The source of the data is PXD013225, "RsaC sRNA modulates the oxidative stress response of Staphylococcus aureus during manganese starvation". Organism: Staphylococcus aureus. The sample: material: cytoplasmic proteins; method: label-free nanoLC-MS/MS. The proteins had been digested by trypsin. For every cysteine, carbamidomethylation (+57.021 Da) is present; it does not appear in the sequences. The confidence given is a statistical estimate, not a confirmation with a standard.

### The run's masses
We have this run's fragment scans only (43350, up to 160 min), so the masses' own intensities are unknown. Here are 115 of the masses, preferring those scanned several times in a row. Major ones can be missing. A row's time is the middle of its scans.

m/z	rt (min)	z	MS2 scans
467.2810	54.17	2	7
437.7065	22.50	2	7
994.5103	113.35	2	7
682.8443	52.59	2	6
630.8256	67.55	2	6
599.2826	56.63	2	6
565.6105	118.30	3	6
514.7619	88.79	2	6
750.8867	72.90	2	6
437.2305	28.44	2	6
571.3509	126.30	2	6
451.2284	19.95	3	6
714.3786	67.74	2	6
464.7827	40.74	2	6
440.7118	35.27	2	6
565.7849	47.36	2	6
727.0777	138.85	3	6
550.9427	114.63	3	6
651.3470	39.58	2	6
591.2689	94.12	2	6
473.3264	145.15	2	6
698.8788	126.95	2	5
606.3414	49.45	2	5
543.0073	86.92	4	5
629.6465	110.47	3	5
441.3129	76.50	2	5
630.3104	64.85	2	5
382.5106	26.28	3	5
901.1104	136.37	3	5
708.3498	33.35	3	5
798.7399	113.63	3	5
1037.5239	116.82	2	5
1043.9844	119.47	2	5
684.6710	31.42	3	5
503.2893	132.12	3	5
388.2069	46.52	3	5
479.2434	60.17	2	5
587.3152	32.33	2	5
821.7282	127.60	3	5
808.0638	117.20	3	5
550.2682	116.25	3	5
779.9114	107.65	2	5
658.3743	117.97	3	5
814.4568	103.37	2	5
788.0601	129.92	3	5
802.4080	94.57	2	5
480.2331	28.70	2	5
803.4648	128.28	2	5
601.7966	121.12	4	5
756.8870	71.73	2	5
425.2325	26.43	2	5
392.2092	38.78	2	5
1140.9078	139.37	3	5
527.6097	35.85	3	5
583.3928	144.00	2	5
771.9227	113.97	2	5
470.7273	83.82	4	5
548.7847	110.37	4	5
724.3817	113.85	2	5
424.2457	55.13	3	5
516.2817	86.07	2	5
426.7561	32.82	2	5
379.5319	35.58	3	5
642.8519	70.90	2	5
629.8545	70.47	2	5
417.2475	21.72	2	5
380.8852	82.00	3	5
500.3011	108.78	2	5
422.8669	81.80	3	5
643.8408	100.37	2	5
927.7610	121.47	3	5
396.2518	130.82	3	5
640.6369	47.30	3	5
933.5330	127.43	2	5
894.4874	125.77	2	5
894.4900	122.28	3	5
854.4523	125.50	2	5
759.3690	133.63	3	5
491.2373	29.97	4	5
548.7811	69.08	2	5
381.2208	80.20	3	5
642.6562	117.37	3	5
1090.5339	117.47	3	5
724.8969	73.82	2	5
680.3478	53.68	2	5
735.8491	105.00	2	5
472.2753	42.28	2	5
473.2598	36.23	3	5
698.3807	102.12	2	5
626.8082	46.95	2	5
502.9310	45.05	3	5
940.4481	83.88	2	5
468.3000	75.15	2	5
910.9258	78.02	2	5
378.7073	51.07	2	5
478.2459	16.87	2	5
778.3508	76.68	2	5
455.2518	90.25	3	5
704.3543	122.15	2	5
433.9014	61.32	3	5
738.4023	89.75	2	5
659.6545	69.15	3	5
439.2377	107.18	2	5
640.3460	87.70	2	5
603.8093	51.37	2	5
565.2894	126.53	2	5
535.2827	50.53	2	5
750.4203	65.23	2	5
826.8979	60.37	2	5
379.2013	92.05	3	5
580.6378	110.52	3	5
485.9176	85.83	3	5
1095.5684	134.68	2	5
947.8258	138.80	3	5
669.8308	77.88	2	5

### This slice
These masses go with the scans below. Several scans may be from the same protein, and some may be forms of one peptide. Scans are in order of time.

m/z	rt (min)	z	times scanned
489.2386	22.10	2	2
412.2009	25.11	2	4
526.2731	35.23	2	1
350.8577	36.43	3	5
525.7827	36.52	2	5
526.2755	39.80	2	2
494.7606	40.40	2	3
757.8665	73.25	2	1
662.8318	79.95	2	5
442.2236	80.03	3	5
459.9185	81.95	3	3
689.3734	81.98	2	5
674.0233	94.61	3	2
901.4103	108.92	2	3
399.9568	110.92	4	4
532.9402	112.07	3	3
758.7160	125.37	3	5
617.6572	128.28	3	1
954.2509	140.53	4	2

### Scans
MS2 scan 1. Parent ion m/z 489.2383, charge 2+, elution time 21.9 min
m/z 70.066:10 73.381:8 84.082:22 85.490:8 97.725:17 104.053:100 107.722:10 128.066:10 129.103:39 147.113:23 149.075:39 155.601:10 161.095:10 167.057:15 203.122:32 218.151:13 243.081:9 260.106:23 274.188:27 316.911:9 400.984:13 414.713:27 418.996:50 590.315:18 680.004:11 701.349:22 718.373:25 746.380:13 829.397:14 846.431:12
Sequence: MQQGESVAK - 99%
Source protein: Type II NADH:quinone oxidoreductase (SAV0941, Q99VE0)
Fragment ions:
m/z 70.066:10(unassigned) 73.381:8(unassigned) 84.082:22(immonium K-NH3) 85.490:8(unassigned) 97.725:17(unassigned) 104.053:100(immonium M) 107.722:10(unassigned) 128.066:10(unassigned) 129.103:39(y1-H2O) 147.113:23(y1) 149.075:39(unassigned) 155.601:10(unassigned) 161.095:10(unassigned) 167.057:15(unassigned) 203.122:32(unassigned) 218.151:13(y2) 243.081:9(b2-NH3) 260.106:23(b2) 274.188:27(unassigned) 316.911:9(unassigned) 400.984:13(unassigned) 414.713:27(y8-H2O²⁺) 418.996:50(unassigned) 590.315:18(y6) 680.004:11(unassigned) 701.349:22(y7-NH3) 718.373:25(y7) 746.380:13(unassigned) 829.397:14(y8-NH3) 846.431:12(y8)

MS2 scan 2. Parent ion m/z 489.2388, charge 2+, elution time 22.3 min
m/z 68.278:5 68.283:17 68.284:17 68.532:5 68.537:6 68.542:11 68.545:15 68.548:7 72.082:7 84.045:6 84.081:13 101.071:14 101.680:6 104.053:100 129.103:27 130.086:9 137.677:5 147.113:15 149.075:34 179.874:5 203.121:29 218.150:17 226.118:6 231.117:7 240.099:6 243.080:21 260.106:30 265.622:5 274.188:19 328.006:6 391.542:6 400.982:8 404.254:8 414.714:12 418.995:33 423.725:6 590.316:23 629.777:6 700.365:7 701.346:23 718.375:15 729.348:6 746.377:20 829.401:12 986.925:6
Same precursor as scan 1 and at about the same time. Shared peaks include scan 1's b2, y1, y2, y6 and y7.
Sequence: MQQGESVAK - 99%
Source protein: Type II NADH:quinone oxidoreductase (SAV0941, Q99VE0)
Fragment ions:
m/z 68.278:5(unassigned) 68.283:17(unassigned) 68.284:17(unassigned) 68.532:5(unassigned) 68.537:6(unassigned) 68.542:11(unassigned) 68.545:15(unassigned) 68.548:7(unassigned) 72.082:7(immonium V) 84.045:6(immonium E-H2O) 84.081:13(immonium K-NH3) 101.071:14(immonium Q) 101.680:6(unassigned) 104.053:100(immonium M) 129.103:27(y1-H2O) 130.086:9(y1-NH3) 137.677:5(unassigned) 147.113:15(y1) 149.075:34(unassigned) 179.874:5(unassigned) 203.121:29(unassigned) 218.150:17(y2) 226.118:6(unassigned) 231.117:7(unassigned) 240.099:6(unassigned) 243.080:21(b2-NH3) 260.106:30(b2) 265.622:5(unassigned) 274.188:19(unassigned) 328.006:6(unassigned) 391.542:6(unassigned) 400.982:8(unassigned) 404.254:8(y4) 414.714:12(y8-H2O²⁺) 418.995:33(unassigned) 423.725:6(y8²⁺) 590.316:23(y6) 629.777:6(unassigned) 700.365:7(y7-H2O) 701.346:23(y7-NH3) 718.375:15(y7) 729.348:6(unassigned) 746.377:20(unassigned) 829.401:12(y8-NH3) 986.925:6(unassigned)

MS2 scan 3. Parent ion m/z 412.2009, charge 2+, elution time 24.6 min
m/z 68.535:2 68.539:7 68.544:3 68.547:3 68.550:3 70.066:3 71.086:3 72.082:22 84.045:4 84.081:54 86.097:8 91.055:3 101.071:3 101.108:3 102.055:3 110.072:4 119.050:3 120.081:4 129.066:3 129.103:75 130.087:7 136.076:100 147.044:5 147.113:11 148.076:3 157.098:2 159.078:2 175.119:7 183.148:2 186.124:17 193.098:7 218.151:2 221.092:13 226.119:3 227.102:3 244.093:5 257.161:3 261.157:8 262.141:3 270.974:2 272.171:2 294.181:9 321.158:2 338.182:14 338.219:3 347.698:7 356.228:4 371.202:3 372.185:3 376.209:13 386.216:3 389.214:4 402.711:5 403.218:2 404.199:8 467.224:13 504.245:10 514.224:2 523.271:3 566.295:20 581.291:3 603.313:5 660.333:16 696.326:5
Sequence: YGVDQNK - 99%
Source protein: Type II NADH:quinone oxidoreductase (SAV0941, Q99VE0)
Fragment ions:
m/z 68.535:2(unassigned) 68.539:7(unassigned) 68.544:3(unassigned) 68.547:3(unassigned) 68.550:3(unassigned) 70.066:3(unassigned) 71.086:3(unassigned) 72.082:22(immonium V) 84.045:4(immonium Q-NH3) 84.081:54(immonium K-NH3) 86.097:8(unassigned) 91.055:3(unassigned) 101.071:3(immonium Q) 101.108:3(immonium K) 102.055:3(unassigned) 110.072:4(unassigned) 119.050:3(unassigned) 120.081:4(unassigned) 129.066:3(unassigned) 129.103:75(y1-H2O) 130.087:7(y1-NH3) 136.076:100(immonium Y) 147.044:5(unassigned) 147.113:11(y1) 148.076:3(unassigned) 157.098:2(unassigned) 159.078:2(unassigned) 175.119:7(unassigned) 183.148:2(unassigned) 186.124:17(unassigned) 193.098:7(a2) 218.151:2(unassigned) 221.092:13(b2) 226.119:3(unassigned) 227.102:3(unassigned) 244.093:5(unassigned) 257.161:3(unassigned) 261.157:8(y2) 262.141:3(unassigned) 270.974:2(unassigned) 272.171:2(unassigned) 294.181:9(unassigned) 321.158:2(unassigned) 338.182:14(unassigned) 338.219:3(unassigned) 347.698:7(unassigned) 356.228:4(unassigned) 371.202:3(y3-H2O) 372.185:3(y3-NH3) 376.209:13(unassigned) 386.216:3(unassigned) 389.214:4(y3) 402.711:5(unassigned) 403.218:2(unassigned) 404.199:8(unassigned) 467.224:13(unassigned) 504.245:10(y4) 514.224:2(unassigned) 523.271:3(unassigned) 566.295:20(unassigned) 581.291:3(unassigned) 603.313:5(y5) 660.333:16(y6) 696.326:5(unassigned)

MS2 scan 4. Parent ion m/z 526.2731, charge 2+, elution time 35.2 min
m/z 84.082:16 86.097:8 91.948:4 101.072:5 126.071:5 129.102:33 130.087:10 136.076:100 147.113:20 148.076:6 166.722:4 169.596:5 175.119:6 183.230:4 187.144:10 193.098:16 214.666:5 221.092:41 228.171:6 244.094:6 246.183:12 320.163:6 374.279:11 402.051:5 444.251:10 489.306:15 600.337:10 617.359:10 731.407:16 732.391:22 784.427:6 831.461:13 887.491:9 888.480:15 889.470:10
Compared with scan 3, this peptide measures about 228.14 Da heavier. Shared peaks include that scan's b2 and y1. Shifted by that mass: scan 3's y2 to 489.306 (y4 here), y3 to 617.359 (y5 here), y4 to 732.391 (y6 here), y5 to 831.461 (y7 here), y6 to 888.480 (y8 here).
Sequence: YGVDQN[+0.9840]KVK - 98%
Source protein: Type II NADH:quinone oxidoreductase (SAV0941, Q99VE0)
Fragment ions:
m/z 84.082:16(immonium K-NH3) 86.097:8(unassigned) 91.948:4(unassigned) 101.072:5(immonium Q) 126.071:5(unassigned) 129.102:33(y1-H2O) 130.087:10(y1-NH3) 136.076:100(immonium Y) 147.113:20(y1) 148.076:6(unassigned) 166.722:4(unassigned) 169.596:5(unassigned) 175.119:6(unassigned) 183.230:4(unassigned) 187.144:10(unassigned) 193.098:16(a2) 214.666:5(unassigned) 221.092:41(b2) 228.171:6(y2-H2O) 244.094:6(internal DQ) 246.183:12(y2) 320.163:6(b3) 374.279:11(y3) 402.051:5(unassigned) 444.251:10(unassigned) 489.306:15(y4) 600.337:10(y5-NH3) 617.359:10(y5) 731.407:16(unassigned) 732.391:22(y6) 784.427:6(unassigned) 831.461:13(y7) 887.491:9(unassigned) 888.480:15(y8) 889.470:10(unassigned)

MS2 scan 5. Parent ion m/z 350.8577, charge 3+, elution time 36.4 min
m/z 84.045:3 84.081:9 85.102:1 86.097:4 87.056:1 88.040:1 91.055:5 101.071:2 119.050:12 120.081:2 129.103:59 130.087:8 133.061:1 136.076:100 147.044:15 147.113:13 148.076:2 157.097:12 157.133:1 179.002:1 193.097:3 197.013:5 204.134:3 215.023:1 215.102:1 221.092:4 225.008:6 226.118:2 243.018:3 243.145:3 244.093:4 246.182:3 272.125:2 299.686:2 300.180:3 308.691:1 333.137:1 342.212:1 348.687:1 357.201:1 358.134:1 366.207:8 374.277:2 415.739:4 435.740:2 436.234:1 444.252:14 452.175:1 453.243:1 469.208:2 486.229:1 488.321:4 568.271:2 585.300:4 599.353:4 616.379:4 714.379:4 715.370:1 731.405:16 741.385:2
Against scan 4, the neutral mass is about 0.98 Da lighter. Shared peaks include scan 4's b2, y1, y2 and y3. Moved by the same mass: scan 4's y4 to 488.321, y5 to 616.379, y6 to 731.405.
Sequence: YGVDQNKVK - 99%
Source protein: Type II NADH:quinone oxidoreductase (SAV0941, Q99VE0)
Fragment ions:
m/z 84.045:3(immonium Q-NH3) 84.081:9(immonium K-NH3) 85.102:1(unassigned) 86.097:4(unassigned) 87.056:1(immonium N) 88.040:1(immonium D) 91.055:5(unassigned) 101.071:2(immonium Q) 119.050:12(unassigned) 120.081:2(unassigned) 129.103:59(y1-H2O) 130.087:8(y1-NH3) 133.061:1(unassigned) 136.076:100(immonium Y) 147.044:15(unassigned) 147.113:13(y1) 148.076:2(unassigned) 157.097:12(internal GV) 157.133:1(unassigned) 179.002:1(unassigned) 193.097:3(a2) 197.013:5(unassigned) 204.134:3(unassigned) 215.023:1(unassigned) 215.102:1(internal VD) 221.092:4(b2) 225.008:6(unassigned) 226.118:2(unassigned) 243.018:3(unassigned) 243.145:3(internal NK) 244.093:4(internal DQ) 246.182:3(y2) 272.125:2(internal GVD) 299.686:2(unassigned) 300.180:3(y5-NH3²⁺) 308.691:1(y5²⁺) 333.137:1(unassigned) 342.212:1(internal NKV) 348.687:1(unassigned) 357.201:1(y6-H2O²⁺) 358.134:1(internal DQN) 366.207:8(y6²⁺) 374.277:2(y3) 415.739:4(y7²⁺) 435.740:2(y8-NH3²⁺) 436.234:1(unassigned) 444.252:14(y8²⁺) 452.175:1(unassigned) 453.243:1(unassigned) 469.208:2(unassigned) 486.229:1(internal DQNK) 488.321:4(y4) 568.271:2(unassigned) 585.300:4(unassigned) 599.353:4(y5-NH3) 616.379:4(y5) 714.379:4(y6-NH3) 715.370:1(unassigned) 731.405:16(y6) 741.385:2(unassigned)

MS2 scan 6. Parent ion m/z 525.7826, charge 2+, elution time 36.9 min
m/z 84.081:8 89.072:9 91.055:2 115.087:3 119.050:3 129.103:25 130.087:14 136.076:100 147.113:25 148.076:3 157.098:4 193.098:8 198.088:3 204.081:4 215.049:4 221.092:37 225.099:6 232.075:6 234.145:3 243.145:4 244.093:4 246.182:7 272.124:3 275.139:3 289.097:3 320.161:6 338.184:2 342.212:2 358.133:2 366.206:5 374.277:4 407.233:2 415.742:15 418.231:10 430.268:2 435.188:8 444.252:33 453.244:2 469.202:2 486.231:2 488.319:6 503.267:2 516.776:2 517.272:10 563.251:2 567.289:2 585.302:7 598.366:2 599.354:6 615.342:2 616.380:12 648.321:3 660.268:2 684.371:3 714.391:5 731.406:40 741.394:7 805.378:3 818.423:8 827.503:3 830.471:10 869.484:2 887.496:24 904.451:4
Same neutral mass as scan 5, in a different charge state and at about the same time. The peaks in common include that scan's y2, y3, y4, y5, y6, y6²⁺, y7²⁺ and y8²⁺.
Sequence: YGVDQNKVK - 99%
Source protein: Type II NADH:quinone oxidoreductase (SAV0941, Q99VE0)
Fragment ions:
m/z 84.081:8(immonium K-NH3) 89.072:9(unassigned) 91.055:2(unassigned) 115.087:3(unassigned) 119.050:3(unassigned) 129.103:25(y1-H2O) 130.087:14(y1-NH3) 136.076:100(immonium Y) 147.113:25(y1) 148.076:3(unassigned) 157.098:4(internal GV) 193.098:8(a2) 198.088:3(unassigned) 204.081:4(unassigned) 215.049:4(unassigned) 221.092:37(b2) 225.099:6(unassigned) 232.075:6(unassigned) 234.145:3(unassigned) 243.145:4(internal NK) 244.093:4(internal DQ) 246.182:7(y2) 272.124:3(internal GVD) 275.139:3(unassigned) 289.097:3(unassigned) 320.161:6(b3) 338.184:2(unassigned) 342.212:2(internal NKV) 358.133:2(internal DQN) 366.206:5(y6²⁺) 374.277:4(y3) 407.233:2(unassigned) 415.742:15(y7²⁺) 418.231:10(unassigned) 430.268:2(unassigned) 435.188:8(b4) 444.252:33(y8²⁺) 453.244:2(unassigned) 469.202:2(unassigned) 486.231:2(internal DQNK) 488.319:6(y4) 503.267:2(unassigned) 516.776:2(parent-H2O²⁺) 517.272:10(parent-NH3²⁺) 563.251:2(b5) 567.289:2(unassigned) 585.302:7(unassigned) 598.366:2(unassigned) 599.354:6(y5-NH3) 615.342:2(unassigned) 616.380:12(y5) 648.321:3(unassigned) 660.268:2(b6-NH3) 684.371:3(unassigned) 714.391:5(unassigned) 731.406:40(y6) 741.394:7(unassigned) 805.378:3(b7) 818.423:8(unassigned) 827.503:3(unassigned) 830.471:10(y7) 869.484:2(y8-H2O) 887.496:24(y8) 904.451:4(b8)

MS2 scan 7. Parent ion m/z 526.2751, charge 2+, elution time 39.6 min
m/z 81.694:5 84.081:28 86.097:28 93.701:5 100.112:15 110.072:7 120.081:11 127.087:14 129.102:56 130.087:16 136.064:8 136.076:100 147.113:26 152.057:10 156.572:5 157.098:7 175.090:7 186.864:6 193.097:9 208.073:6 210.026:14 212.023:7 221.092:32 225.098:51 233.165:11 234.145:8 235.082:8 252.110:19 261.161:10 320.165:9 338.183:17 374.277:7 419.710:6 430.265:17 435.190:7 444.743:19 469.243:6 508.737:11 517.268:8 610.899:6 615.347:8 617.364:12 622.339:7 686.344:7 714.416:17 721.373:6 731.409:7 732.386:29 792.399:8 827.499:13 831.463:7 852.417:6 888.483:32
The same precursor as scan 4, but 4 min later. The peaks in common include that scan's b2, b3, y1, y3, y5, y6, y7 and y8.
Sequence: YGVDQN[+0.9840]KVK - 90% / YGVDQ[+0.9840]NKVK - 10%
The doubt is over which residue is modified.
Source protein: Type II NADH:quinone oxidoreductase (SAV0941, Q99VE0)
Fragment ions, assuming the first:
m/z 81.694:5(unassigned) 84.081:28(immonium K-NH3) 86.097:28(unassigned) 93.701:5(unassigned) 100.112:15(unassigned) 110.072:7(unassigned) 120.081:11(unassigned) 127.087:14(unassigned) 129.102:56(y1-H2O) 130.087:16(y1-NH3) 136.064:8(unassigned) 136.076:100(immonium Y) 147.113:26(y1) 152.057:10(unassigned) 156.572:5(unassigned) 157.098:7(unassigned) 175.090:7(unassigned) 186.864:6(unassigned) 193.097:9(a2) 208.073:6(unassigned) 210.026:14(unassigned) 212.023:7(unassigned) 221.092:32(b2) 225.098:51(unassigned) 233.165:11(unassigned) 234.145:8(unassigned) 235.082:8(unassigned) 252.110:19(unassigned) 261.161:10(unassigned) 320.165:9(b3) 338.183:17(unassigned) 374.277:7(y3) 419.710:6(unassigned) 430.265:17(unassigned) 435.190:7(b4) 444.743:19(y8²⁺) 469.243:6(unassigned) 508.737:11(unassigned) 517.268:8(parent-H2O²⁺) 610.899:6(unassigned) 615.347:8(unassigned) 617.364:12(y5) 622.339:7(unassigned) 686.344:7(unassigned) 714.416:17(unassigned) 721.373:6(unassigned) 731.409:7(unassigned) 732.386:29(y6) 792.399:8(unassigned) 827.499:13(unassigned) 831.463:7(y7) 852.417:6(unassigned) 888.483:32(y8)

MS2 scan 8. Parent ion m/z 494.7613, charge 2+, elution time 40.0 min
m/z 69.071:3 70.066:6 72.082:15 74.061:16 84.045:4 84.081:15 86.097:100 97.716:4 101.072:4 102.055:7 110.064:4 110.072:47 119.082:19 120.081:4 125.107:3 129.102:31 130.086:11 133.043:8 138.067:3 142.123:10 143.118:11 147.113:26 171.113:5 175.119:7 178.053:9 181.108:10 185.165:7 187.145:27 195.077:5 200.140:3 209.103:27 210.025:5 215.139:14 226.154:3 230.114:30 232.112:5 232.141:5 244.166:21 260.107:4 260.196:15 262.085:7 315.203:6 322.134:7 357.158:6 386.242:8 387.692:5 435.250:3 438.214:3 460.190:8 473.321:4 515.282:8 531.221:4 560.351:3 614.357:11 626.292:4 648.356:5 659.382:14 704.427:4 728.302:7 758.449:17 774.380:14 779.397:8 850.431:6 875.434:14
Sequence: ITCVEAAPK - 90% / LTCVEAAPK - 5%
The I/L forms fit the peaks equally well.
Source protein: Type II NADH:quinone oxidoreductase (SAV0941, Q99VE0)
Fragment ions, assuming the first:
m/z 69.071:3(unassigned) 70.066:6(immonium P) 72.082:15(immonium V) 74.061:16(immonium T) 84.045:4(immonium E-H2O) 84.081:15(immonium K-NH3) 86.097:100(immonium L/I) 97.716:4(unassigned) 101.072:4(unassigned) 102.055:7(immonium E) 110.064:4(unassigned) 110.072:47(unassigned) 119.082:19(unassigned) 120.081:4(unassigned) 125.107:3(unassigned) 129.102:31(y1-H2O) 130.086:11(y1-NH3) 133.043:8(immonium C(cam)) 138.067:3(unassigned) 142.123:10(unassigned) 143.118:11(unassigned) 147.113:26(y1) 171.113:5(unassigned) 175.119:7(unassigned) 178.053:9(unassigned) 181.108:10(unassigned) 185.165:7(unassigned) 187.145:27(a2) 195.077:5(unassigned) 200.140:3(unassigned) 209.103:27(unassigned) 210.025:5(unassigned) 215.139:14(b2) 226.154:3(y2-H2O) 230.114:30(unassigned) 232.112:5(internal CV-CO) 232.141:5(unassigned) 244.166:21(y2) 260.107:4(internal CV) 260.196:15(unassigned) 262.085:7(internal TC) 315.203:6(y3) 322.134:7(unassigned) 357.158:6(b3-H2O) 386.242:8(y4) 387.692:5(y7²⁺) 435.250:3(unassigned) 438.214:3(y8²⁺) 460.190:8(internal CVEA) 473.321:4(unassigned) 515.282:8(y5) 531.221:4(unassigned) 560.351:3(unassigned) 614.357:11(y6) 626.292:4(unassigned) 648.356:5(unassigned) 659.382:14(unassigned) 704.427:4(unassigned) 728.302:7(unassigned) 758.449:17(unassigned) 774.380:14(y7) 779.397:8(unassigned) 850.431:6(unassigned) 875.434:14(y8)

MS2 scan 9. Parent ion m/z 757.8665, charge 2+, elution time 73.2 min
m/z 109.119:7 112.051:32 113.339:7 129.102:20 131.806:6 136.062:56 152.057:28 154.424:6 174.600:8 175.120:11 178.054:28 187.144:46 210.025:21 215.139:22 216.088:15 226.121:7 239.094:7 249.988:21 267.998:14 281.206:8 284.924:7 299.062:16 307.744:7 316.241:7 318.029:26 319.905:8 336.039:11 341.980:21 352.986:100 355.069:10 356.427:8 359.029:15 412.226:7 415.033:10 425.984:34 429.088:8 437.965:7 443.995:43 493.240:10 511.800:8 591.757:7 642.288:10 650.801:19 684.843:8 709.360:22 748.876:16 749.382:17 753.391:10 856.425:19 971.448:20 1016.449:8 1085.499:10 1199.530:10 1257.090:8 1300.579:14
Sequence: TLTNNDFNEYKR - 99%
Source protein: Acetyltransferase (ACR79_05175, W8U5G4)
Fragment ions:
m/z 109.119:7(unassigned) 112.051:32(unassigned) 113.339:7(unassigned) 129.102:20(unassigned) 131.806:6(unassigned) 136.062:56(unassigned) 152.057:28(unassigned) 154.424:6(unassigned) 174.600:8(unassigned) 175.120:11(y1) 178.054:28(unassigned) 187.144:46(a2) 210.025:21(unassigned) 215.139:22(b2) 216.088:15(unassigned) 226.121:7(unassigned) 239.094:7(unassigned) 249.988:21(unassigned) 267.998:14(unassigned) 281.206:8(unassigned) 284.924:7(unassigned) 299.062:16(unassigned) 307.744:7(unassigned) 316.241:7(unassigned) 318.029:26(unassigned) 319.905:8(unassigned) 336.039:11(unassigned) 341.980:21(unassigned) 352.986:100(unassigned) 355.069:10(unassigned) 356.427:8(unassigned) 359.029:15(unassigned) 412.226:7(b4-H2O) 415.033:10(unassigned) 425.984:34(unassigned) 429.088:8(unassigned) 437.965:7(unassigned) 443.995:43(unassigned) 493.240:10(unassigned) 511.800:8(unassigned) 591.757:7(y9-NH3²⁺) 642.288:10(y10-NH3²⁺) 650.801:19(y10²⁺) 684.843:8(unassigned) 709.360:22(y5) 748.876:16(unassigned) 749.382:17(unassigned) 753.391:10(unassigned) 856.425:19(y6) 971.448:20(y7) 1016.449:8(unassigned) 1085.499:10(y8) 1199.530:10(y9) 1257.090:8(unassigned) 1300.579:14(y10)

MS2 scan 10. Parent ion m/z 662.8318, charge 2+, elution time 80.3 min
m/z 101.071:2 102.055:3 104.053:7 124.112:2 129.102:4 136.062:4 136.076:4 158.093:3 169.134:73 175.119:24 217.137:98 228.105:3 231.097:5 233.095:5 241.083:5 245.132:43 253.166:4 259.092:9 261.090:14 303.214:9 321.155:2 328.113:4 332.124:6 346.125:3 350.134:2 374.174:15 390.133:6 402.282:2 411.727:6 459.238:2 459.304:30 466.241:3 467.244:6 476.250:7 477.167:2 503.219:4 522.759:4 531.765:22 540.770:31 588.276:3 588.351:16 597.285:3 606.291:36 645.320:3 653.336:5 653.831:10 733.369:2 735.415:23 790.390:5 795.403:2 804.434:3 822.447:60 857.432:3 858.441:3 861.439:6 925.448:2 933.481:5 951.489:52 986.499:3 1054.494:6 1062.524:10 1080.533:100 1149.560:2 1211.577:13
Sequence: LMEESFEGVKR - 99%
Source protein: Type II NADH:quinone oxidoreductase (SAV0941, Q99VE0)
Fragment ions:
m/z 101.071:2(unassigned) 102.055:3(immonium E) 104.053:7(immonium M) 124.112:2(unassigned) 129.102:4(unassigned) 136.062:4(unassigned) 136.076:4(unassigned) 158.093:3(y1-NH3) 169.134:73(unassigned) 175.119:24(y1) 217.137:98(a2) 228.105:3(unassigned) 231.097:5(internal EE-CO) 233.095:5(internal ME-CO) 241.083:5(internal EE-H2O) 245.132:43(b2) 253.166:4(unassigned) 259.092:9(internal EE) 261.090:14(internal ME) 303.214:9(y2) 321.155:2(unassigned) 328.113:4(internal EES-H2O) 332.124:6(unassigned) 346.125:3(internal EES) 350.134:2(unassigned) 374.174:15(b3) 390.133:6(internal MEE) 402.282:2(y3) 411.727:6(y7²⁺) 459.238:2(unassigned) 459.304:30(y4) 466.241:3(unassigned) 467.244:6(y8-H2O²⁺) 476.250:7(y8²⁺) 477.167:2(internal MEES) 503.219:4(b4) 522.759:4(unassigned) 531.765:22(y9-H2O²⁺) 540.770:31(y9²⁺) 588.276:3(unassigned) 588.351:16(y5) 597.285:3(y10-H2O²⁺) 606.291:36(y10²⁺) 645.320:3(unassigned) 653.336:5(unassigned) 653.831:10(parent-H2O²⁺) 733.369:2(unassigned) 735.415:23(y6) 790.390:5(unassigned) 795.403:2(unassigned) 804.434:3(y7-H2O) 822.447:60(y7) 857.432:3(unassigned) 858.441:3(unassigned) 861.439:6(unassigned) 925.448:2(unassigned) 933.481:5(y8-H2O) 951.489:52(y8) 986.499:3(unassigned) 1054.494:6(unassigned) 1062.524:10(y9-H2O) 1080.533:100(y9) 1149.560:2(unassigned) 1211.577:13(y10)

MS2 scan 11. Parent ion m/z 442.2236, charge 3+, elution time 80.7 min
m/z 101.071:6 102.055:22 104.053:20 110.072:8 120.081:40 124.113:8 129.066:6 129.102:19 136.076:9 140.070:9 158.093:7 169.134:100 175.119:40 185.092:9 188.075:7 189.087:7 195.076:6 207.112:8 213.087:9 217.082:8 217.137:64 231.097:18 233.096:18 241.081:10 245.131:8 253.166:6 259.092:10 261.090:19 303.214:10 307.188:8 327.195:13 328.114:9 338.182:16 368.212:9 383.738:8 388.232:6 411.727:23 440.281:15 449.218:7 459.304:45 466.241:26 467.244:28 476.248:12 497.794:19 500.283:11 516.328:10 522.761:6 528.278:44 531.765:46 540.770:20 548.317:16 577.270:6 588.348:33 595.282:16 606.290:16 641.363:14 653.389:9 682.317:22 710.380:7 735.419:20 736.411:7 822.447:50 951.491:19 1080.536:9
Same neutral mass as scan 10, at another charge and at about the same time. Shared peaks include that scan's y6, y7, y7²⁺, y8, y8²⁺, y9, y9²⁺ and y10²⁺.
Sequence: LMEESFEGVKR - 99%
Source protein: Type II NADH:quinone oxidoreductase (SAV0941, Q99VE0)
Fragment ions:
m/z 101.071:6(unassigned) 102.055:22(immonium E) 104.053:20(immonium M) 110.072:8(unassigned) 120.081:40(immonium F) 124.113:8(unassigned) 129.066:6(unassigned) 129.102:19(unassigned) 136.076:9(unassigned) 140.070:9(unassigned) 158.093:7(y1-NH3) 169.134:100(unassigned) 175.119:40(y1) 185.092:9(unassigned) 188.075:7(unassigned) 189.087:7(internal ES-CO) 195.076:6(unassigned) 207.112:8(unassigned) 213.087:9(unassigned) 217.082:8(internal ES) 217.137:64(a2) 231.097:18(internal EE-CO) 233.096:18(internal ME-CO) 241.081:10(internal EE-H2O) 245.131:8(b2) 253.166:6(unassigned) 259.092:10(internal EE) 261.090:19(internal ME) 303.214:10(y2) 307.188:8(unassigned) 327.195:13(unassigned) 328.114:9(unassigned) 338.182:16(unassigned) 368.212:9(y6²⁺) 383.738:8(unassigned) 388.232:6(unassigned) 411.727:23(y7²⁺) 440.281:15(unassigned) 449.218:7(unassigned) 459.304:45(y4) 466.241:26(unassigned) 467.244:28(y8-H2O²⁺) 476.248:12(y8²⁺) 497.794:19(unassigned) 500.283:11(unassigned) 516.328:10(unassigned) 522.761:6(unassigned) 528.278:44(unassigned) 531.765:46(y9-H2O²⁺) 540.770:20(y9²⁺) 548.317:16(unassigned) 577.270:6(unassigned) 588.348:33(y5) 595.282:16(unassigned) 606.290:16(y10²⁺) 641.363:14(unassigned) 653.389:9(unassigned) 682.317:22(unassigned) 710.380:7(unassigned) 735.419:20(y6) 736.411:7(unassigned) 822.447:50(y7) 951.491:19(y8) 1080.536:9(y9)

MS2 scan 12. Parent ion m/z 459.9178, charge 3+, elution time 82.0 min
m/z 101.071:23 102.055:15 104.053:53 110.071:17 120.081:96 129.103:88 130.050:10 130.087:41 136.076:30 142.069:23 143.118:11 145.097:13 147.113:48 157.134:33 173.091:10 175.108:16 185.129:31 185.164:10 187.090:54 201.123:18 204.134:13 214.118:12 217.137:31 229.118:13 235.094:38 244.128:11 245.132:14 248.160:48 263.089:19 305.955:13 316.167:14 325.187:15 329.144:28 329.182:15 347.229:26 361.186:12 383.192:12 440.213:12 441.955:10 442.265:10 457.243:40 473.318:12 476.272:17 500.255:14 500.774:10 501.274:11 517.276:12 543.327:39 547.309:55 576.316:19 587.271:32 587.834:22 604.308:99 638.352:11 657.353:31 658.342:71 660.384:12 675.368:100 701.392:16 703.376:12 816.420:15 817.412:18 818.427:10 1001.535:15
Sequence: DKVNFVQAEVTK - 99%
Source protein: Type II NADH:quinone oxidoreductase (SAV0941, Q99VE0)
Fragment ions:
m/z 101.071:23(immonium Q) 102.055:15(immonium E) 104.053:53(unassigned) 110.071:17(unassigned) 120.081:96(immonium F) 129.103:88(y1-H2O) 130.050:10(unassigned) 130.087:41(y1-NH3) 136.076:30(unassigned) 142.069:23(unassigned) 143.118:11(unassigned) 145.097:13(unassigned) 147.113:48(y1) 157.134:33(unassigned) 173.091:10(unassigned) 175.108:16(unassigned) 185.129:31(unassigned) 185.164:10(unassigned) 187.090:54(unassigned) 201.123:18(internal VT) 204.134:13(unassigned) 214.118:12(internal VN) 217.137:31(unassigned) 229.118:13(internal EV) 235.094:38(unassigned) 244.128:11(b2) 245.132:14(unassigned) 248.160:48(y2) 263.089:19(unassigned) 305.955:13(unassigned) 316.167:14(unassigned) 325.187:15(b3-H2O) 329.144:28(internal QAE) 329.182:15(y6-H2O²⁺) 347.229:26(y3) 361.186:12(internal VNF) 383.192:12(unassigned) 440.213:12(b4-NH3) 441.955:10(unassigned) 442.265:10(unassigned) 457.243:40(b4) 473.318:12(unassigned) 476.272:17(y4) 500.255:14(unassigned) 500.774:10(unassigned) 501.274:11(unassigned) 517.276:12(unassigned) 543.327:39(unassigned) 547.309:55(y5) 576.316:19(a5) 587.271:32(unassigned) 587.834:22(unassigned) 604.308:99(b5) 638.352:11(unassigned) 657.353:31(y6-H2O) 658.342:71(y6-NH3) 660.384:12(unassigned) 675.368:100(y6) 701.392:16(unassigned) 703.376:12(b6) 816.420:15(unassigned) 817.412:18(unassigned) 818.427:10(unassigned) 1001.535:15(unassigned)

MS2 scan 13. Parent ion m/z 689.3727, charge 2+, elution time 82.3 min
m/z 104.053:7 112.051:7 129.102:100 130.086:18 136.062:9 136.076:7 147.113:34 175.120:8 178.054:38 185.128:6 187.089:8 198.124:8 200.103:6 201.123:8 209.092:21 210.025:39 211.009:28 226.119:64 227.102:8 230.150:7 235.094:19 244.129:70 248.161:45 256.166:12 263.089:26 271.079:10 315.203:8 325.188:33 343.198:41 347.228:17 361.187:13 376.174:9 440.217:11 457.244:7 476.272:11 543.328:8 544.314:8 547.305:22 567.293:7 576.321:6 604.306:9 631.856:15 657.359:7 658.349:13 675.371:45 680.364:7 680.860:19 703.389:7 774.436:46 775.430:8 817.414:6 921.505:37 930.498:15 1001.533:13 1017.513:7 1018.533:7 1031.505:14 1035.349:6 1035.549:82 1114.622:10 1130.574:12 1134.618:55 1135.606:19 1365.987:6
The same neutral mass as scan 12, in a different charge state and at about the same time. Shared peaks include that scan's b5, b6, y1, y2, y3, y4, y5 and y6.
Sequence: DKVNFVQAEVTK - 99%
Source protein: Type II NADH:quinone oxidoreductase (SAV0941, Q99VE0)
Fragment ions:
m/z 104.053:7(unassigned) 112.051:7(unassigned) 129.102:100(y1-H2O) 130.086:18(y1-NH3) 136.062:9(unassigned) 136.076:7(unassigned) 147.113:34(y1) 175.120:8(unassigned) 178.054:38(unassigned) 185.128:6(unassigned) 187.089:8(unassigned) 198.124:8(unassigned) 200.103:6(internal QA) 201.123:8(internal VT) 209.092:21(unassigned) 210.025:39(unassigned) 211.009:28(unassigned) 226.119:64(b2-H2O) 227.102:8(b2-NH3) 230.150:7(y2-H2O) 235.094:19(unassigned) 244.129:70(b2) 248.161:45(y2) 256.166:12(unassigned) 263.089:26(unassigned) 271.079:10(unassigned) 315.203:8(a3) 325.188:33(b3-H2O) 343.198:41(b3) 347.228:17(y3) 361.187:13(internal VNF) 376.174:9(unassigned) 440.217:11(b4-NH3) 457.244:7(b4) 476.272:11(y4) 543.328:8(unassigned) 544.314:8(unassigned) 547.305:22(y5) 567.293:7(unassigned) 576.321:6(unassigned) 604.306:9(b5) 631.856:15(y11²⁺) 657.359:7(y6-H2O) 658.349:13(y6-NH3) 675.371:45(y6) 680.364:7(parent-H2O²⁺) 680.860:19(parent-NH3²⁺) 703.389:7(b6) 774.436:46(y7) 775.430:8(unassigned) 817.414:6(unassigned) 921.505:37(y8) 930.498:15(unassigned) 1001.533:13(unassigned) 1017.513:7(unassigned) 1018.533:7(y9-NH3) 1031.505:14(b9) 1035.349:6(unassigned) 1035.549:82(y9) 1114.622:10(unassigned) 1130.574:12(b10) 1134.618:55(y10) 1135.606:19(unassigned) 1365.987:6(unassigned)

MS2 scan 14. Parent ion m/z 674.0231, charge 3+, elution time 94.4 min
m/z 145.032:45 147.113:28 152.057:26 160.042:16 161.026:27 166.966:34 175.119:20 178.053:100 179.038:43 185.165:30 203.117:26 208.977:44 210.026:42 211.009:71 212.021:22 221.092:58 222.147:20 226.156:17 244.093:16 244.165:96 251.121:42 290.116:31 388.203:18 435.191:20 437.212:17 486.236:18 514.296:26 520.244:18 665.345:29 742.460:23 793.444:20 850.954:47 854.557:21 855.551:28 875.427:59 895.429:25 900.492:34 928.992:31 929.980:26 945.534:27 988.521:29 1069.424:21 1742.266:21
Compared with scan 5, this peptide measures about 969.50 Da heavier. Recurring here: that scan's b2 and y1. Shifted by that mass, divided by the ion's charge: that scan's y5²⁺ to 793.444 (y14²⁺ here), y6²⁺ to 850.954 (y15²⁺ here), y7²⁺ to 900.492 (y16²⁺ here), y8²⁺ to 928.992 (y17²⁺ here).
Sequence: YGVDQNKVKITCVEAAPK - 90%
Source protein: Type II NADH:quinone oxidoreductase (SAV0941, Q99VE0)
Fragment ions:
m/z 145.032:45(unassigned) 147.113:28(y1) 152.057:26(unassigned) 160.042:16(unassigned) 161.026:27(unassigned) 166.966:34(unassigned) 175.119:20(unassigned) 178.053:100(unassigned) 179.038:43(unassigned) 185.165:30(unassigned) 203.117:26(unassigned) 208.977:44(unassigned) 210.026:42(unassigned) 211.009:71(unassigned) 212.021:22(unassigned) 221.092:58(b2) 222.147:20(unassigned) 226.156:17(y2-H2O) 244.093:16(unassigned) 244.165:96(y2) 251.121:42(unassigned) 290.116:31(unassigned) 388.203:18(unassigned) 435.191:20(b4) 437.212:17(unassigned) 486.236:18(unassigned) 514.296:26(unassigned) 520.244:18(unassigned) 665.345:29(unassigned) 742.460:23(unassigned) 793.444:20(y14²⁺) 850.954:47(y15²⁺) 854.557:21(unassigned) 855.551:28(unassigned) 875.427:59(y8) 895.429:25(unassigned) 900.492:34(y16²⁺) 928.992:31(y17²⁺) 929.980:26(unassigned) 945.534:27(unassigned) 988.521:29(y9) 1069.424:21(unassigned) 1742.266:21(unassigned)

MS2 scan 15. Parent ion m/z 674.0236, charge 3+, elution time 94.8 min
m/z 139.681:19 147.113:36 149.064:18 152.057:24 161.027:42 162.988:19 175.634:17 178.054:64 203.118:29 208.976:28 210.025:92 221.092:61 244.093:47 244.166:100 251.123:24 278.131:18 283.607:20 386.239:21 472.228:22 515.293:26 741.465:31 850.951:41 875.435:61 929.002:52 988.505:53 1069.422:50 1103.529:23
The same precursor as scan 14 and at about the same time. Recurring here: scan 14's b2, y1, y2, y8, y9, y15²⁺ and y17²⁺.
Sequence: YGVDQNKVKITCVEAAPK - 99%
Source protein: Type II NADH:quinone oxidoreductase (SAV0941, Q99VE0)
Fragment ions:
m/z 139.681:19(unassigned) 147.113:36(y1) 149.064:18(unassigned) 152.057:24(unassigned) 161.027:42(unassigned) 162.988:19(unassigned) 175.634:17(unassigned) 178.054:64(unassigned) 203.118:29(unassigned) 208.976:28(unassigned) 210.025:92(unassigned) 221.092:61(b2) 244.093:47(internal DQ) 244.166:100(y2) 251.123:24(unassigned) 278.131:18(unassigned) 283.607:20(unassigned) 386.239:21(y4) 472.228:22(unassigned) 515.293:26(unassigned) 741.465:31(unassigned) 850.951:41(y15²⁺) 875.435:61(y8) 929.002:52(y17²⁺) 988.505:53(y9) 1069.422:50(unassigned) 1103.529:23(unassigned)

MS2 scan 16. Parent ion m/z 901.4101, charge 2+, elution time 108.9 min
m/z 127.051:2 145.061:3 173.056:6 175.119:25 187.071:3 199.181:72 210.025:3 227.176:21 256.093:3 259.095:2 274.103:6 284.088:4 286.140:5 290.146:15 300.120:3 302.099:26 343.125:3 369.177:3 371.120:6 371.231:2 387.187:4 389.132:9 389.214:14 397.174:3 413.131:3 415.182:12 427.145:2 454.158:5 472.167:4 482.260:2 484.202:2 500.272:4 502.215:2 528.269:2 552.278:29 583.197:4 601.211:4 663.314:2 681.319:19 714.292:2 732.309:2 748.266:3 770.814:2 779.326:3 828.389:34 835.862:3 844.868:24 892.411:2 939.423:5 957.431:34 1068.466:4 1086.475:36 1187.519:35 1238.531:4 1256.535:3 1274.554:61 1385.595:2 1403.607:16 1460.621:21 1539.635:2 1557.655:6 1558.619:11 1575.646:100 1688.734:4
Sequence: ILN[+0.9840]GESTEEFEYVDR - 99%
Source protein: Type II NADH:quinone oxidoreductase (SAV0941, Q99VE0)
Fragment ions:
m/z 127.051:2(unassigned) 145.061:3(internal N[+0.9840]G-CO) 173.056:6(internal N[+0.9840]G) 175.119:25(y1) 187.071:3(internal GE) 199.181:72(a2) 210.025:3(unassigned) 227.176:21(b2) 256.093:3(internal GES-H2O) 259.095:2(internal EE) 274.103:6(internal GES) 284.088:4(internal N[+0.9840]GE-H2O) 286.140:5(internal LN[+0.9840]G) 290.146:15(y2) 300.120:3(unassigned) 302.099:26(internal N[+0.9840]GE) 343.125:3(unassigned) 369.177:3(unassigned) 371.120:6(unassigned) 371.231:2(unassigned) 387.187:4(unassigned) 389.132:9(internal N[+0.9840]GES) 389.214:14(y3) 397.174:3(unassigned) 413.131:3(unassigned) 415.182:12(internal LN[+0.9840]GE) 427.145:2(unassigned) 454.158:5(unassigned) 472.167:4(unassigned) 482.260:2(unassigned) 484.202:2(unassigned) 500.272:4(a5) 502.215:2(unassigned) 528.269:2(b5) 552.278:29(y4) 583.197:4(unassigned) 601.211:4(unassigned) 663.314:2(y5-H2O) 681.319:19(y5) 714.292:2(unassigned) 732.309:2(unassigned) 748.266:3(unassigned) 770.814:2(unassigned) 779.326:3(y13-H2O²⁺) 828.389:34(y6) 835.862:3(y14-H2O²⁺) 844.868:24(y14²⁺) 892.411:2(parent-H2O²⁺) 939.423:5(y7-H2O) 957.431:34(y7) 1068.466:4(y8-H2O) 1086.475:36(y8) 1187.519:35(y9) 1238.531:4(unassigned) 1256.535:3(y10-H2O) 1274.554:61(y10) 1385.595:2(y11-H2O) 1403.607:16(y11) 1460.621:21(y12) 1539.635:2(unassigned) 1557.655:6(unassigned) 1558.619:11(y13-NH3) 1575.646:100(y13) 1688.734:4(y14)

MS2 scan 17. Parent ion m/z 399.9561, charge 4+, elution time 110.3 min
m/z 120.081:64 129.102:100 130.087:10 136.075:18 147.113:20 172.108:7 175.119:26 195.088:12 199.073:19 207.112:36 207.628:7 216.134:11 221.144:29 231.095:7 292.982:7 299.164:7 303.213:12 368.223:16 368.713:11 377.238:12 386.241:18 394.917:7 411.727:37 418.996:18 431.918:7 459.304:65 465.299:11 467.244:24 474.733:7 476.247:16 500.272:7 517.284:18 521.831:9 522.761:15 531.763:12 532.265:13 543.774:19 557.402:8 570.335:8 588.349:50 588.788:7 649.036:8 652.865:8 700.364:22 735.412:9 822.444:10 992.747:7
Against scan 10, this peptide measures about 272.15 Da heavier. Recurring here: scan 10's y1, y2, y4, y5, y6, y7, y7²⁺ and y8²⁺. Shifted by that mass: scan 10's b2 to 517.284 (b5 here).
Sequence: GSKLMEESFEGVKR - 99%
Source protein: Type II NADH:quinone oxidoreductase (SAV0941, Q99VE0)
Fragment ions:
m/z 120.081:64(immonium F) 129.102:100(unassigned) 130.087:10(unassigned) 136.075:18(unassigned) 147.113:20(unassigned) 172.108:7(unassigned) 175.119:26(y1) 195.088:12(unassigned) 199.073:19(unassigned) 207.112:36(unassigned) 207.628:7(unassigned) 216.134:11(internal SK) 221.144:29(unassigned) 231.095:7(unassigned) 292.982:7(unassigned) 299.164:7(unassigned) 303.213:12(y2) 368.223:16(b4-H2O) 368.713:11(unassigned) 377.238:12(unassigned) 386.241:18(b4) 394.917:7(unassigned) 411.727:37(y7²⁺) 418.996:18(unassigned) 431.918:7(unassigned) 459.304:65(y4) 465.299:11(unassigned) 467.244:24(y8-H2O²⁺) 474.733:7(unassigned) 476.247:16(y8²⁺) 500.272:7(unassigned) 517.284:18(b5) 521.831:9(unassigned) 522.761:15(unassigned) 531.763:12(y9-H2O²⁺) 532.265:13(y9-NH3²⁺) 543.774:19(unassigned) 557.402:8(unassigned) 570.335:8(y5-H2O) 588.349:50(y5) 588.788:7(unassigned) 649.036:8(unassigned) 652.865:8(unassigned) 700.364:22(unassigned) 735.412:9(y6) 822.444:10(y7) 992.747:7(unassigned)

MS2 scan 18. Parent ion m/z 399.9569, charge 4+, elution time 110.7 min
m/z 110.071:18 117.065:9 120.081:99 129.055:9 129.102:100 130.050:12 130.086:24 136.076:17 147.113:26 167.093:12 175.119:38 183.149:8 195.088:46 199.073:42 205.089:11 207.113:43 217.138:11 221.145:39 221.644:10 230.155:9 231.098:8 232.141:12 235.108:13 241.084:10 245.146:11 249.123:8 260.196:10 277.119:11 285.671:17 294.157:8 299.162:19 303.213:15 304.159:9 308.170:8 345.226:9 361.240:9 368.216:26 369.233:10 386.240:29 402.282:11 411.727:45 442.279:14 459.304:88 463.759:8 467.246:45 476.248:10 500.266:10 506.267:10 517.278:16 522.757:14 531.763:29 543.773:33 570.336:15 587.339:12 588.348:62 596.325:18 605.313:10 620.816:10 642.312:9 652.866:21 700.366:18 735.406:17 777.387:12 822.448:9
Same precursor as scan 17 and at about the same time. The peaks in common include that scan's b5, y1, y2, y4, y5, y7, y7²⁺ and y8²⁺.
Sequence: GSKLMEESFEGVKR - 99%
Source protein: Type II NADH:quinone oxidoreductase (SAV0941, Q99VE0)
Fragment ions:
m/z 110.071:18(unassigned) 117.065:9(a2) 120.081:99(immonium F) 129.055:9(unassigned) 129.102:100(unassigned) 130.050:12(unassigned) 130.086:24(unassigned) 136.076:17(unassigned) 147.113:26(unassigned) 167.093:12(unassigned) 175.119:38(y1) 183.149:8(unassigned) 195.088:46(unassigned) 199.073:42(unassigned) 205.089:11(unassigned) 207.113:43(internal SF-CO) 217.138:11(unassigned) 221.145:39(unassigned) 221.644:10(y4-NH3²⁺) 230.155:9(y4²⁺) 231.098:8(unassigned) 232.141:12(unassigned) 235.108:13(internal SF) 241.084:10(unassigned) 245.146:11(unassigned) 249.123:8(internal FE-CO) 260.196:10(unassigned) 277.119:11(internal FE) 285.671:17(y5-H2O²⁺) 294.157:8(unassigned) 299.162:19(unassigned) 303.213:15(y2) 304.159:9(unassigned) 308.170:8(unassigned) 345.226:9(unassigned) 361.240:9(unassigned) 368.216:26(unassigned) 369.233:10(unassigned) 386.240:29(b4) 402.282:11(y3) 411.727:45(y7²⁺) 442.279:14(y4-NH3) 459.304:88(y4) 463.759:8(unassigned) 467.246:45(y8-H2O²⁺) 476.248:10(y8²⁺) 500.266:10(unassigned) 506.267:10(unassigned) 517.278:16(b5) 522.757:14(unassigned) 531.763:29(y9-H2O²⁺) 543.773:33(unassigned) 570.336:15(y5-H2O) 587.339:12(unassigned) 588.348:62(y5) 596.325:18(unassigned) 605.313:10(unassigned) 620.816:10(unassigned) 642.312:9(unassigned) 652.866:21(unassigned) 700.366:18(unassigned) 735.406:17(unassigned) 777.387:12(unassigned) 822.448:9(y7)

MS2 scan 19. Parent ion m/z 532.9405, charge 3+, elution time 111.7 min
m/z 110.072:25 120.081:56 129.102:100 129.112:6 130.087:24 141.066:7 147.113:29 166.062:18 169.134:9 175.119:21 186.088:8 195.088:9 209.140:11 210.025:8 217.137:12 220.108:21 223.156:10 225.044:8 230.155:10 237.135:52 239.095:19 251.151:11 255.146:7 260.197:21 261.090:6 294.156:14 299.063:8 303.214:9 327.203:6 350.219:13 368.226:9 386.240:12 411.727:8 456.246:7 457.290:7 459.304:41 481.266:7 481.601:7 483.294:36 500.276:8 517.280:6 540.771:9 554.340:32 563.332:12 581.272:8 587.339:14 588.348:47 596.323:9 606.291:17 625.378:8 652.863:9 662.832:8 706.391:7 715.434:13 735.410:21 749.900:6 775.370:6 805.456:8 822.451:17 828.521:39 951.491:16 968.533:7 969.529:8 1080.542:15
Same neutral mass as scan 18, in a different charge state. The peaks in common include that scan's b5, y1, y2, y4, y4²⁺, y5, y7 and y7²⁺.
Sequence: GSKLMEESFEGVKR - 99%
Source protein: Type II NADH:quinone oxidoreductase (SAV0941, Q99VE0)
Fragment ions:
m/z 110.072:25(unassigned) 120.081:56(immonium F) 129.102:100(unassigned) 129.112:6(immonium R) 130.087:24(unassigned) 141.066:7(unassigned) 147.113:29(unassigned) 166.062:18(unassigned) 169.134:9(unassigned) 175.119:21(y1) 186.088:8(unassigned) 195.088:9(unassigned) 209.140:11(unassigned) 210.025:8(unassigned) 217.137:12(unassigned) 220.108:21(unassigned) 223.156:10(unassigned) 225.044:8(unassigned) 230.155:10(y4²⁺) 237.135:52(unassigned) 239.095:19(unassigned) 251.151:11(unassigned) 255.146:7(b3-H2O) 260.197:21(unassigned) 261.090:6(unassigned) 294.156:14(unassigned) 299.063:8(unassigned) 303.214:9(y2) 327.203:6(unassigned) 350.219:13(unassigned) 368.226:9(b4-H2O) 386.240:12(b4) 411.727:8(y7²⁺) 456.246:7(unassigned) 457.290:7(unassigned) 459.304:41(y4) 481.266:7(unassigned) 481.601:7(unassigned) 483.294:36(unassigned) 500.276:8(unassigned) 517.280:6(b5) 540.771:9(y9²⁺) 554.340:32(unassigned) 563.332:12(unassigned) 581.272:8(unassigned) 587.339:14(unassigned) 588.348:47(y5) 596.323:9(unassigned) 606.291:17(y10²⁺) 625.378:8(unassigned) 652.863:9(unassigned) 662.832:8(y11²⁺) 706.391:7(unassigned) 715.434:13(unassigned) 735.410:21(y6) 749.900:6(unassigned) 775.370:6(b7) 805.456:8(unassigned) 822.451:17(y7) 828.521:39(unassigned) 951.491:16(y8) 968.533:7(unassigned) 969.529:8(unassigned) 1080.542:15(y9)
Likely interfering peptide: ANMTKPVVGFIGGQTAPPGKR, charge 4, m/z 532.30; its peaks: 186.088 [b2]; 457.290 [y4]; 554.340 [y5]; 625.378 [y6]; 968.533 [y10]

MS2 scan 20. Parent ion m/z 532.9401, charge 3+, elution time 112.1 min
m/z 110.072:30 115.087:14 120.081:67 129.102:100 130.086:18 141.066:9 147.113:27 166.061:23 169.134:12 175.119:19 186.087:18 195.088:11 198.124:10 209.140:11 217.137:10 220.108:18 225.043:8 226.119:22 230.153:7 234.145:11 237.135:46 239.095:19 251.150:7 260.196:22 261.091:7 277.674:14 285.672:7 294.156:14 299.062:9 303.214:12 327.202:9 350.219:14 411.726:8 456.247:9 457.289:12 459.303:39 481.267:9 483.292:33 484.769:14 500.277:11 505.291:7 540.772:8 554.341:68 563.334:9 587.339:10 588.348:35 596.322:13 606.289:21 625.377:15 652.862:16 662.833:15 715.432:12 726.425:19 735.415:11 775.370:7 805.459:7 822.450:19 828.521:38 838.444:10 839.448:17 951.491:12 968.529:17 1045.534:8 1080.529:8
Same neutral mass as scan 18, in a different charge state. Shared peaks include scan 18's y1, y2, y4, y4²⁺, y5, y7 and y7²⁺.
Sequence: GSKLMEESFEGVKR - 99%
Source protein: Type II NADH:quinone oxidoreductase (SAV0941, Q99VE0)
Fragment ions:
m/z 110.072:30(unassigned) 115.087:14(unassigned) 120.081:67(immonium F) 129.102:100(unassigned) 130.086:18(unassigned) 141.066:9(unassigned) 147.113:27(unassigned) 166.061:23(unassigned) 169.134:12(unassigned) 175.119:19(y1) 186.087:18(unassigned) 195.088:11(unassigned) 198.124:10(unassigned) 209.140:11(unassigned) 217.137:10(unassigned) 220.108:18(unassigned) 225.043:8(unassigned) 226.119:22(unassigned) 230.153:7(y4²⁺) 234.145:11(unassigned) 237.135:46(unassigned) 239.095:19(unassigned) 251.150:7(unassigned) 260.196:22(unassigned) 261.091:7(unassigned) 277.674:14(unassigned) 285.672:7(y5-H2O²⁺) 294.156:14(unassigned) 299.062:9(unassigned) 303.214:12(y2) 327.202:9(unassigned) 350.219:14(unassigned) 411.726:8(y7²⁺) 456.247:9(unassigned) 457.289:12(unassigned) 459.303:39(y4) 481.267:9(unassigned) 483.292:33(unassigned) 484.769:14(unassigned) 500.277:11(unassigned) 505.291:7(unassigned) 540.772:8(y9²⁺) 554.341:68(unassigned) 563.334:9(unassigned) 587.339:10(unassigned) 588.348:35(y5) 596.322:13(unassigned) 606.289:21(y10²⁺) 625.377:15(unassigned) 652.862:16(unassigned) 662.833:15(y11²⁺) 715.432:12(unassigned) 726.425:19(unassigned) 735.415:11(y6) 775.370:7(b7) 805.459:7(unassigned) 822.450:19(y7) 828.521:38(unassigned) 838.444:10(unassigned) 839.448:17(unassigned) 951.491:12(y8) 968.529:17(unassigned) 1045.534:8(unassigned) 1080.529:8(y9)

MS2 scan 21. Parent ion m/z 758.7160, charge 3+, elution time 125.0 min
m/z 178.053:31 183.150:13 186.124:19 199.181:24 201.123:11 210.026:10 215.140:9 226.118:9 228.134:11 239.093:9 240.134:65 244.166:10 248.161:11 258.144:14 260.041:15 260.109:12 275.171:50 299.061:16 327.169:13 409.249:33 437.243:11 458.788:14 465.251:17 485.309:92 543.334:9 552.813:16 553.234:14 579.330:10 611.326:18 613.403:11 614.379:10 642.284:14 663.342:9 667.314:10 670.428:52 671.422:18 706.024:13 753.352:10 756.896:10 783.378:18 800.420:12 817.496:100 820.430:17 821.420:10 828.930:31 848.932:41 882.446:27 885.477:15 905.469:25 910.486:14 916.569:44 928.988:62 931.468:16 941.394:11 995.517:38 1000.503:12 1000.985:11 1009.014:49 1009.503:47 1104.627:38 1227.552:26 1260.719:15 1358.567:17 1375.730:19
Sequence: GTVCSLGSHDGVGMVFGKPIAGK - 99%
Source protein: Type II NADH:quinone oxidoreductase (SAV0941, Q99VE0)
Fragment ions:
m/z 178.053:31(unassigned) 183.150:13(unassigned) 186.124:19(y2-H2O) 199.181:24(unassigned) 201.123:11(internal TV) 210.026:10(unassigned) 215.140:9(unassigned) 226.118:9(unassigned) 228.134:11(unassigned) 239.093:9(unassigned) 240.134:65(b3-H2O) 244.166:10(unassigned) 248.161:11(unassigned) 258.144:14(b3) 260.041:15(unassigned) 260.109:12(internal VC) 275.171:50(y3) 299.061:16(unassigned) 327.169:13(unassigned) 409.249:33(y8²⁺) 437.243:11(unassigned) 458.788:14(y9²⁺) 465.251:17(unassigned) 485.309:92(y5) 543.334:9(unassigned) 552.813:16(y11²⁺) 553.234:14(unassigned) 579.330:10(unassigned) 611.326:18(unassigned) 613.403:11(y6) 614.379:10(unassigned) 642.284:14(unassigned) 663.342:9(unassigned) 667.314:10(unassigned) 670.428:52(y7) 671.422:18(unassigned) 706.024:13(y21³⁺) 753.352:10(unassigned) 756.896:10(y15²⁺) 783.378:18(unassigned) 800.420:12(y16²⁺) 817.496:100(y8) 820.430:17(y17-NH3²⁺) 821.420:10(unassigned) 828.930:31(y17²⁺) 848.932:41(unassigned) 882.446:27(unassigned) 885.477:15(y18²⁺) 905.469:25(unassigned) 910.486:14(unassigned) 916.569:44(y9) 928.988:62(y19²⁺) 931.468:16(unassigned) 941.394:11(unassigned) 995.517:38(unassigned) 1000.503:12(b20²⁺) 1000.985:11(unassigned) 1009.014:49(y20²⁺) 1009.503:47(unassigned) 1104.627:38(y11) 1227.552:26(b13) 1260.719:15(y13) 1358.567:17(b14) 1375.730:19(y14)

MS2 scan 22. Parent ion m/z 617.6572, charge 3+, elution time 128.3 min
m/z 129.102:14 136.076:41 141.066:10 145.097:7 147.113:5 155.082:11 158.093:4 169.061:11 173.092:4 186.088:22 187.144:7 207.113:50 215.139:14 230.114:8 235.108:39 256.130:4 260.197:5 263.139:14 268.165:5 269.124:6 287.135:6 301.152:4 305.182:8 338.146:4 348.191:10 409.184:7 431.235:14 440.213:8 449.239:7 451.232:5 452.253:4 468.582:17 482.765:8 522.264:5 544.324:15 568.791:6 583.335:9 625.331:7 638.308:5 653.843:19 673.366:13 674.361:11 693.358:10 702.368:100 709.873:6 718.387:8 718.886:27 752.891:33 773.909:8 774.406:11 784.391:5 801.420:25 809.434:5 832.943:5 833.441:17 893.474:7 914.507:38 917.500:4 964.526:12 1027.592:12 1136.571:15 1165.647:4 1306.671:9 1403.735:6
Sequence: ANTQAAEHILQEIRQQ selected as M+1 - 90%
Source protein: 3-hydroxy-3-methylglutaryl coenzyme A reductase (mvaA, A0A0D6GTK5)
Fragment ions:
m/z 129.102:14(unassigned) 136.076:41(unassigned) 141.066:10(unassigned) 145.097:7(unassigned) 147.113:5(unassigned) 155.082:11(unassigned) 158.093:4(a2) 169.061:11(b2-NH3) 173.092:4(unassigned) 186.088:22(b2) 187.144:7(unassigned) 207.113:50(unassigned) 215.139:14(unassigned) 230.114:8(unassigned) 235.108:39(unassigned) 256.130:4(unassigned) 260.197:5(unassigned) 263.139:14(unassigned) 268.165:5(unassigned) 269.124:6(b3-H2O) 287.135:6(b3) 301.152:4(internal TQA) 305.182:8(unassigned) 338.146:4(internal AEH) 348.191:10(unassigned) 409.184:7(internal AAEH) 431.235:14(y3) 440.213:8(unassigned) 449.239:7(y7-NH3²⁺) 451.232:5(internal AEHI) 452.253:4(unassigned) 468.582:17(unassigned) 482.765:8(unassigned) 522.264:5(unassigned) 544.324:15(y4) 568.791:6(unassigned) 583.335:9(unassigned) 625.331:7(unassigned) 638.308:5(unassigned) 653.843:19(unassigned) 673.366:13(y5) 674.361:11(y11-NH3²⁺) 693.358:10(unassigned) 702.368:100(unassigned) 709.873:6(y12-NH3²⁺) 718.387:8(y12²⁺) 718.886:27(y12²⁺ iso1) 752.891:33(unassigned) 773.909:8(y13-NH3²⁺) 774.406:11(y13-NH3²⁺ iso1) 784.391:5(y6-NH3) 801.420:25(y6) 809.434:5(unassigned) 832.943:5(y14²⁺) 833.441:17(y14²⁺ iso1) 893.474:7(unassigned) 914.507:38(y7) 917.500:4(unassigned) 964.526:12(unassigned) 1027.592:12(y8) 1136.571:15(unassigned) 1165.647:4(unassigned) 1306.671:9(unassigned) 1403.735:6(unassigned)
Likely interfering peptide: AYITPGLGDAGDRLFGTK, charge 3, m/z 617.99; its peaks: 147.113 [y1]; 235.108 [b2]; 305.182 [y3]; 348.191 [b3]; 452.253 [y4]; 964.526 [y9]; 1136.571 [y11]; 1306.671 [y13]; 1403.735 [y14]

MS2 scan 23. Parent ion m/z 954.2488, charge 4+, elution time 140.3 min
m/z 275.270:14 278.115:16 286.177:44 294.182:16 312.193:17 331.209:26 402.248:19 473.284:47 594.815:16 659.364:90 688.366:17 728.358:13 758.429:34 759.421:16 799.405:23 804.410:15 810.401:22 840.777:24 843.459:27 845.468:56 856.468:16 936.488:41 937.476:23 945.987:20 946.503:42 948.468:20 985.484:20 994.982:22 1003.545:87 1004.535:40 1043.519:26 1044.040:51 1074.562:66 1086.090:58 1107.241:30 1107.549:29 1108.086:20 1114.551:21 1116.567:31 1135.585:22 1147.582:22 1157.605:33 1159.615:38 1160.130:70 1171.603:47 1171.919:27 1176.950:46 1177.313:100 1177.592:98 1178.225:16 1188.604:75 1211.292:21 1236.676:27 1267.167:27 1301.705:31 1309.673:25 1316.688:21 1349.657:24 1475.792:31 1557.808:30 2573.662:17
Sequence: IATPIVACNEKGFVVEVDGEKQQLNAGTSVWAAGVR - 90%
Source protein: Type II NADH:quinone oxidoreductase (SAV0941, Q99VE0)
Fragment ions:
m/z 275.270:14(unassigned) 278.115:16(unassigned) 286.177:44(b3) 294.182:16(internal TPI-H2O) 312.193:17(internal TPI) 331.209:26(y3) 402.248:19(y4) 473.284:47(y5) 594.815:16(y12²⁺) 659.364:90(y6) 688.366:17(unassigned) 728.358:13(unassigned) 758.429:34(y7) 759.421:16(unassigned) 799.405:23(unassigned) 804.410:15(unassigned) 810.401:22(unassigned) 840.777:24(unassigned) 843.459:27(y16²⁺) 845.468:56(y8) 856.468:16(unassigned) 936.488:41(y18²⁺) 937.476:23(unassigned) 945.987:20(unassigned) 946.503:42(y9) 948.468:20(unassigned) 985.484:20(y19-NH3²⁺) 994.982:22(unassigned) 1003.545:87(y10) 1004.535:40(unassigned) 1043.519:26(y20²⁺) 1044.040:51(unassigned) 1074.562:66(y11) 1086.090:58(unassigned) 1107.241:30(unassigned) 1107.549:29(unassigned) 1108.086:20(unassigned) 1114.551:21(b31³⁺) 1116.567:31(unassigned) 1135.585:22(unassigned) 1147.582:22(unassigned) 1157.605:33(y22²⁺) 1159.615:38(unassigned) 1160.130:70(unassigned) 1171.603:47(y12-NH3) 1171.919:27(unassigned) 1176.950:46(y33³⁺) 1177.313:100(unassigned) 1177.592:98(unassigned) 1178.225:16(unassigned) 1188.604:75(y12) 1211.292:21(unassigned) 1236.676:27(unassigned) 1267.167:27(unassigned) 1301.705:31(y13) 1309.673:25(unassigned) 1316.688:21(unassigned) 1349.657:24(unassigned) 1475.792:31(unassigned) 1557.808:30(y15) 2573.662:17(unassigned)

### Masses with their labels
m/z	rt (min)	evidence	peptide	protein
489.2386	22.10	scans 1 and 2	MQQGESVAK	SAV0941
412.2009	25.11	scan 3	YGVDQNK	SAV0941
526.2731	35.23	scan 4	YGVDQN[+0.9840]KVK	SAV0941
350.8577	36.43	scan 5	YGVDQNKVK	SAV0941
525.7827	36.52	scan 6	YGVDQNKVK	SAV0941
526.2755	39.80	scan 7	YGVDQN[+0.9840]KVK (site uncertain)	SAV0941
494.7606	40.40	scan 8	ITCVEAAPK	SAV0941
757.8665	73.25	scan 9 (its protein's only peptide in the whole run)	TLTNNDFNEYKR	Acetyltransferase (W8U5G4) (rests on one peptide)
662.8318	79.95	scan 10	LMEESFEGVKR	SAV0941
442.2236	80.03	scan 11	LMEESFEGVKR	SAV0941
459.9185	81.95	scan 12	DKVNFVQAEVTK	SAV0941
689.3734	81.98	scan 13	DKVNFVQAEVTK	SAV0941
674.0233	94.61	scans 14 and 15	YGVDQNKVKITCVEAAPK	SAV0941
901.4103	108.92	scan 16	ILN[+0.9840]GESTEEFEYVDR	SAV0941
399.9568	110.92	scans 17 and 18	GSKLMEESFEGVKR	SAV0941
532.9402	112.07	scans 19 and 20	GSKLMEESFEGVKR	SAV0941
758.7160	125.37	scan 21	GTVCSLGSHDGVGMVFGKPIAGK	SAV0941
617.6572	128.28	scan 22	ANTQAAEHILQEIRQQ selected as M+1	mvaA
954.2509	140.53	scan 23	IATPIVACNEKGFVVEVDGEKQQLNAGTSVWAAGVR	SAV0941

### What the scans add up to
- Scans 1, 2, 3, 4, 5, 6, 7, 8, 10, 11, 12, 13, 14, 15, 16, 17, 18, 19, 20, 21 and 23: 11 peptides of Type II NADH:quinone oxidoreductase (SAV0941, Q99VE0). These scans cover residues 74-85, 188-205, 231-280, 323-331 and 336-373 of its 402 residues.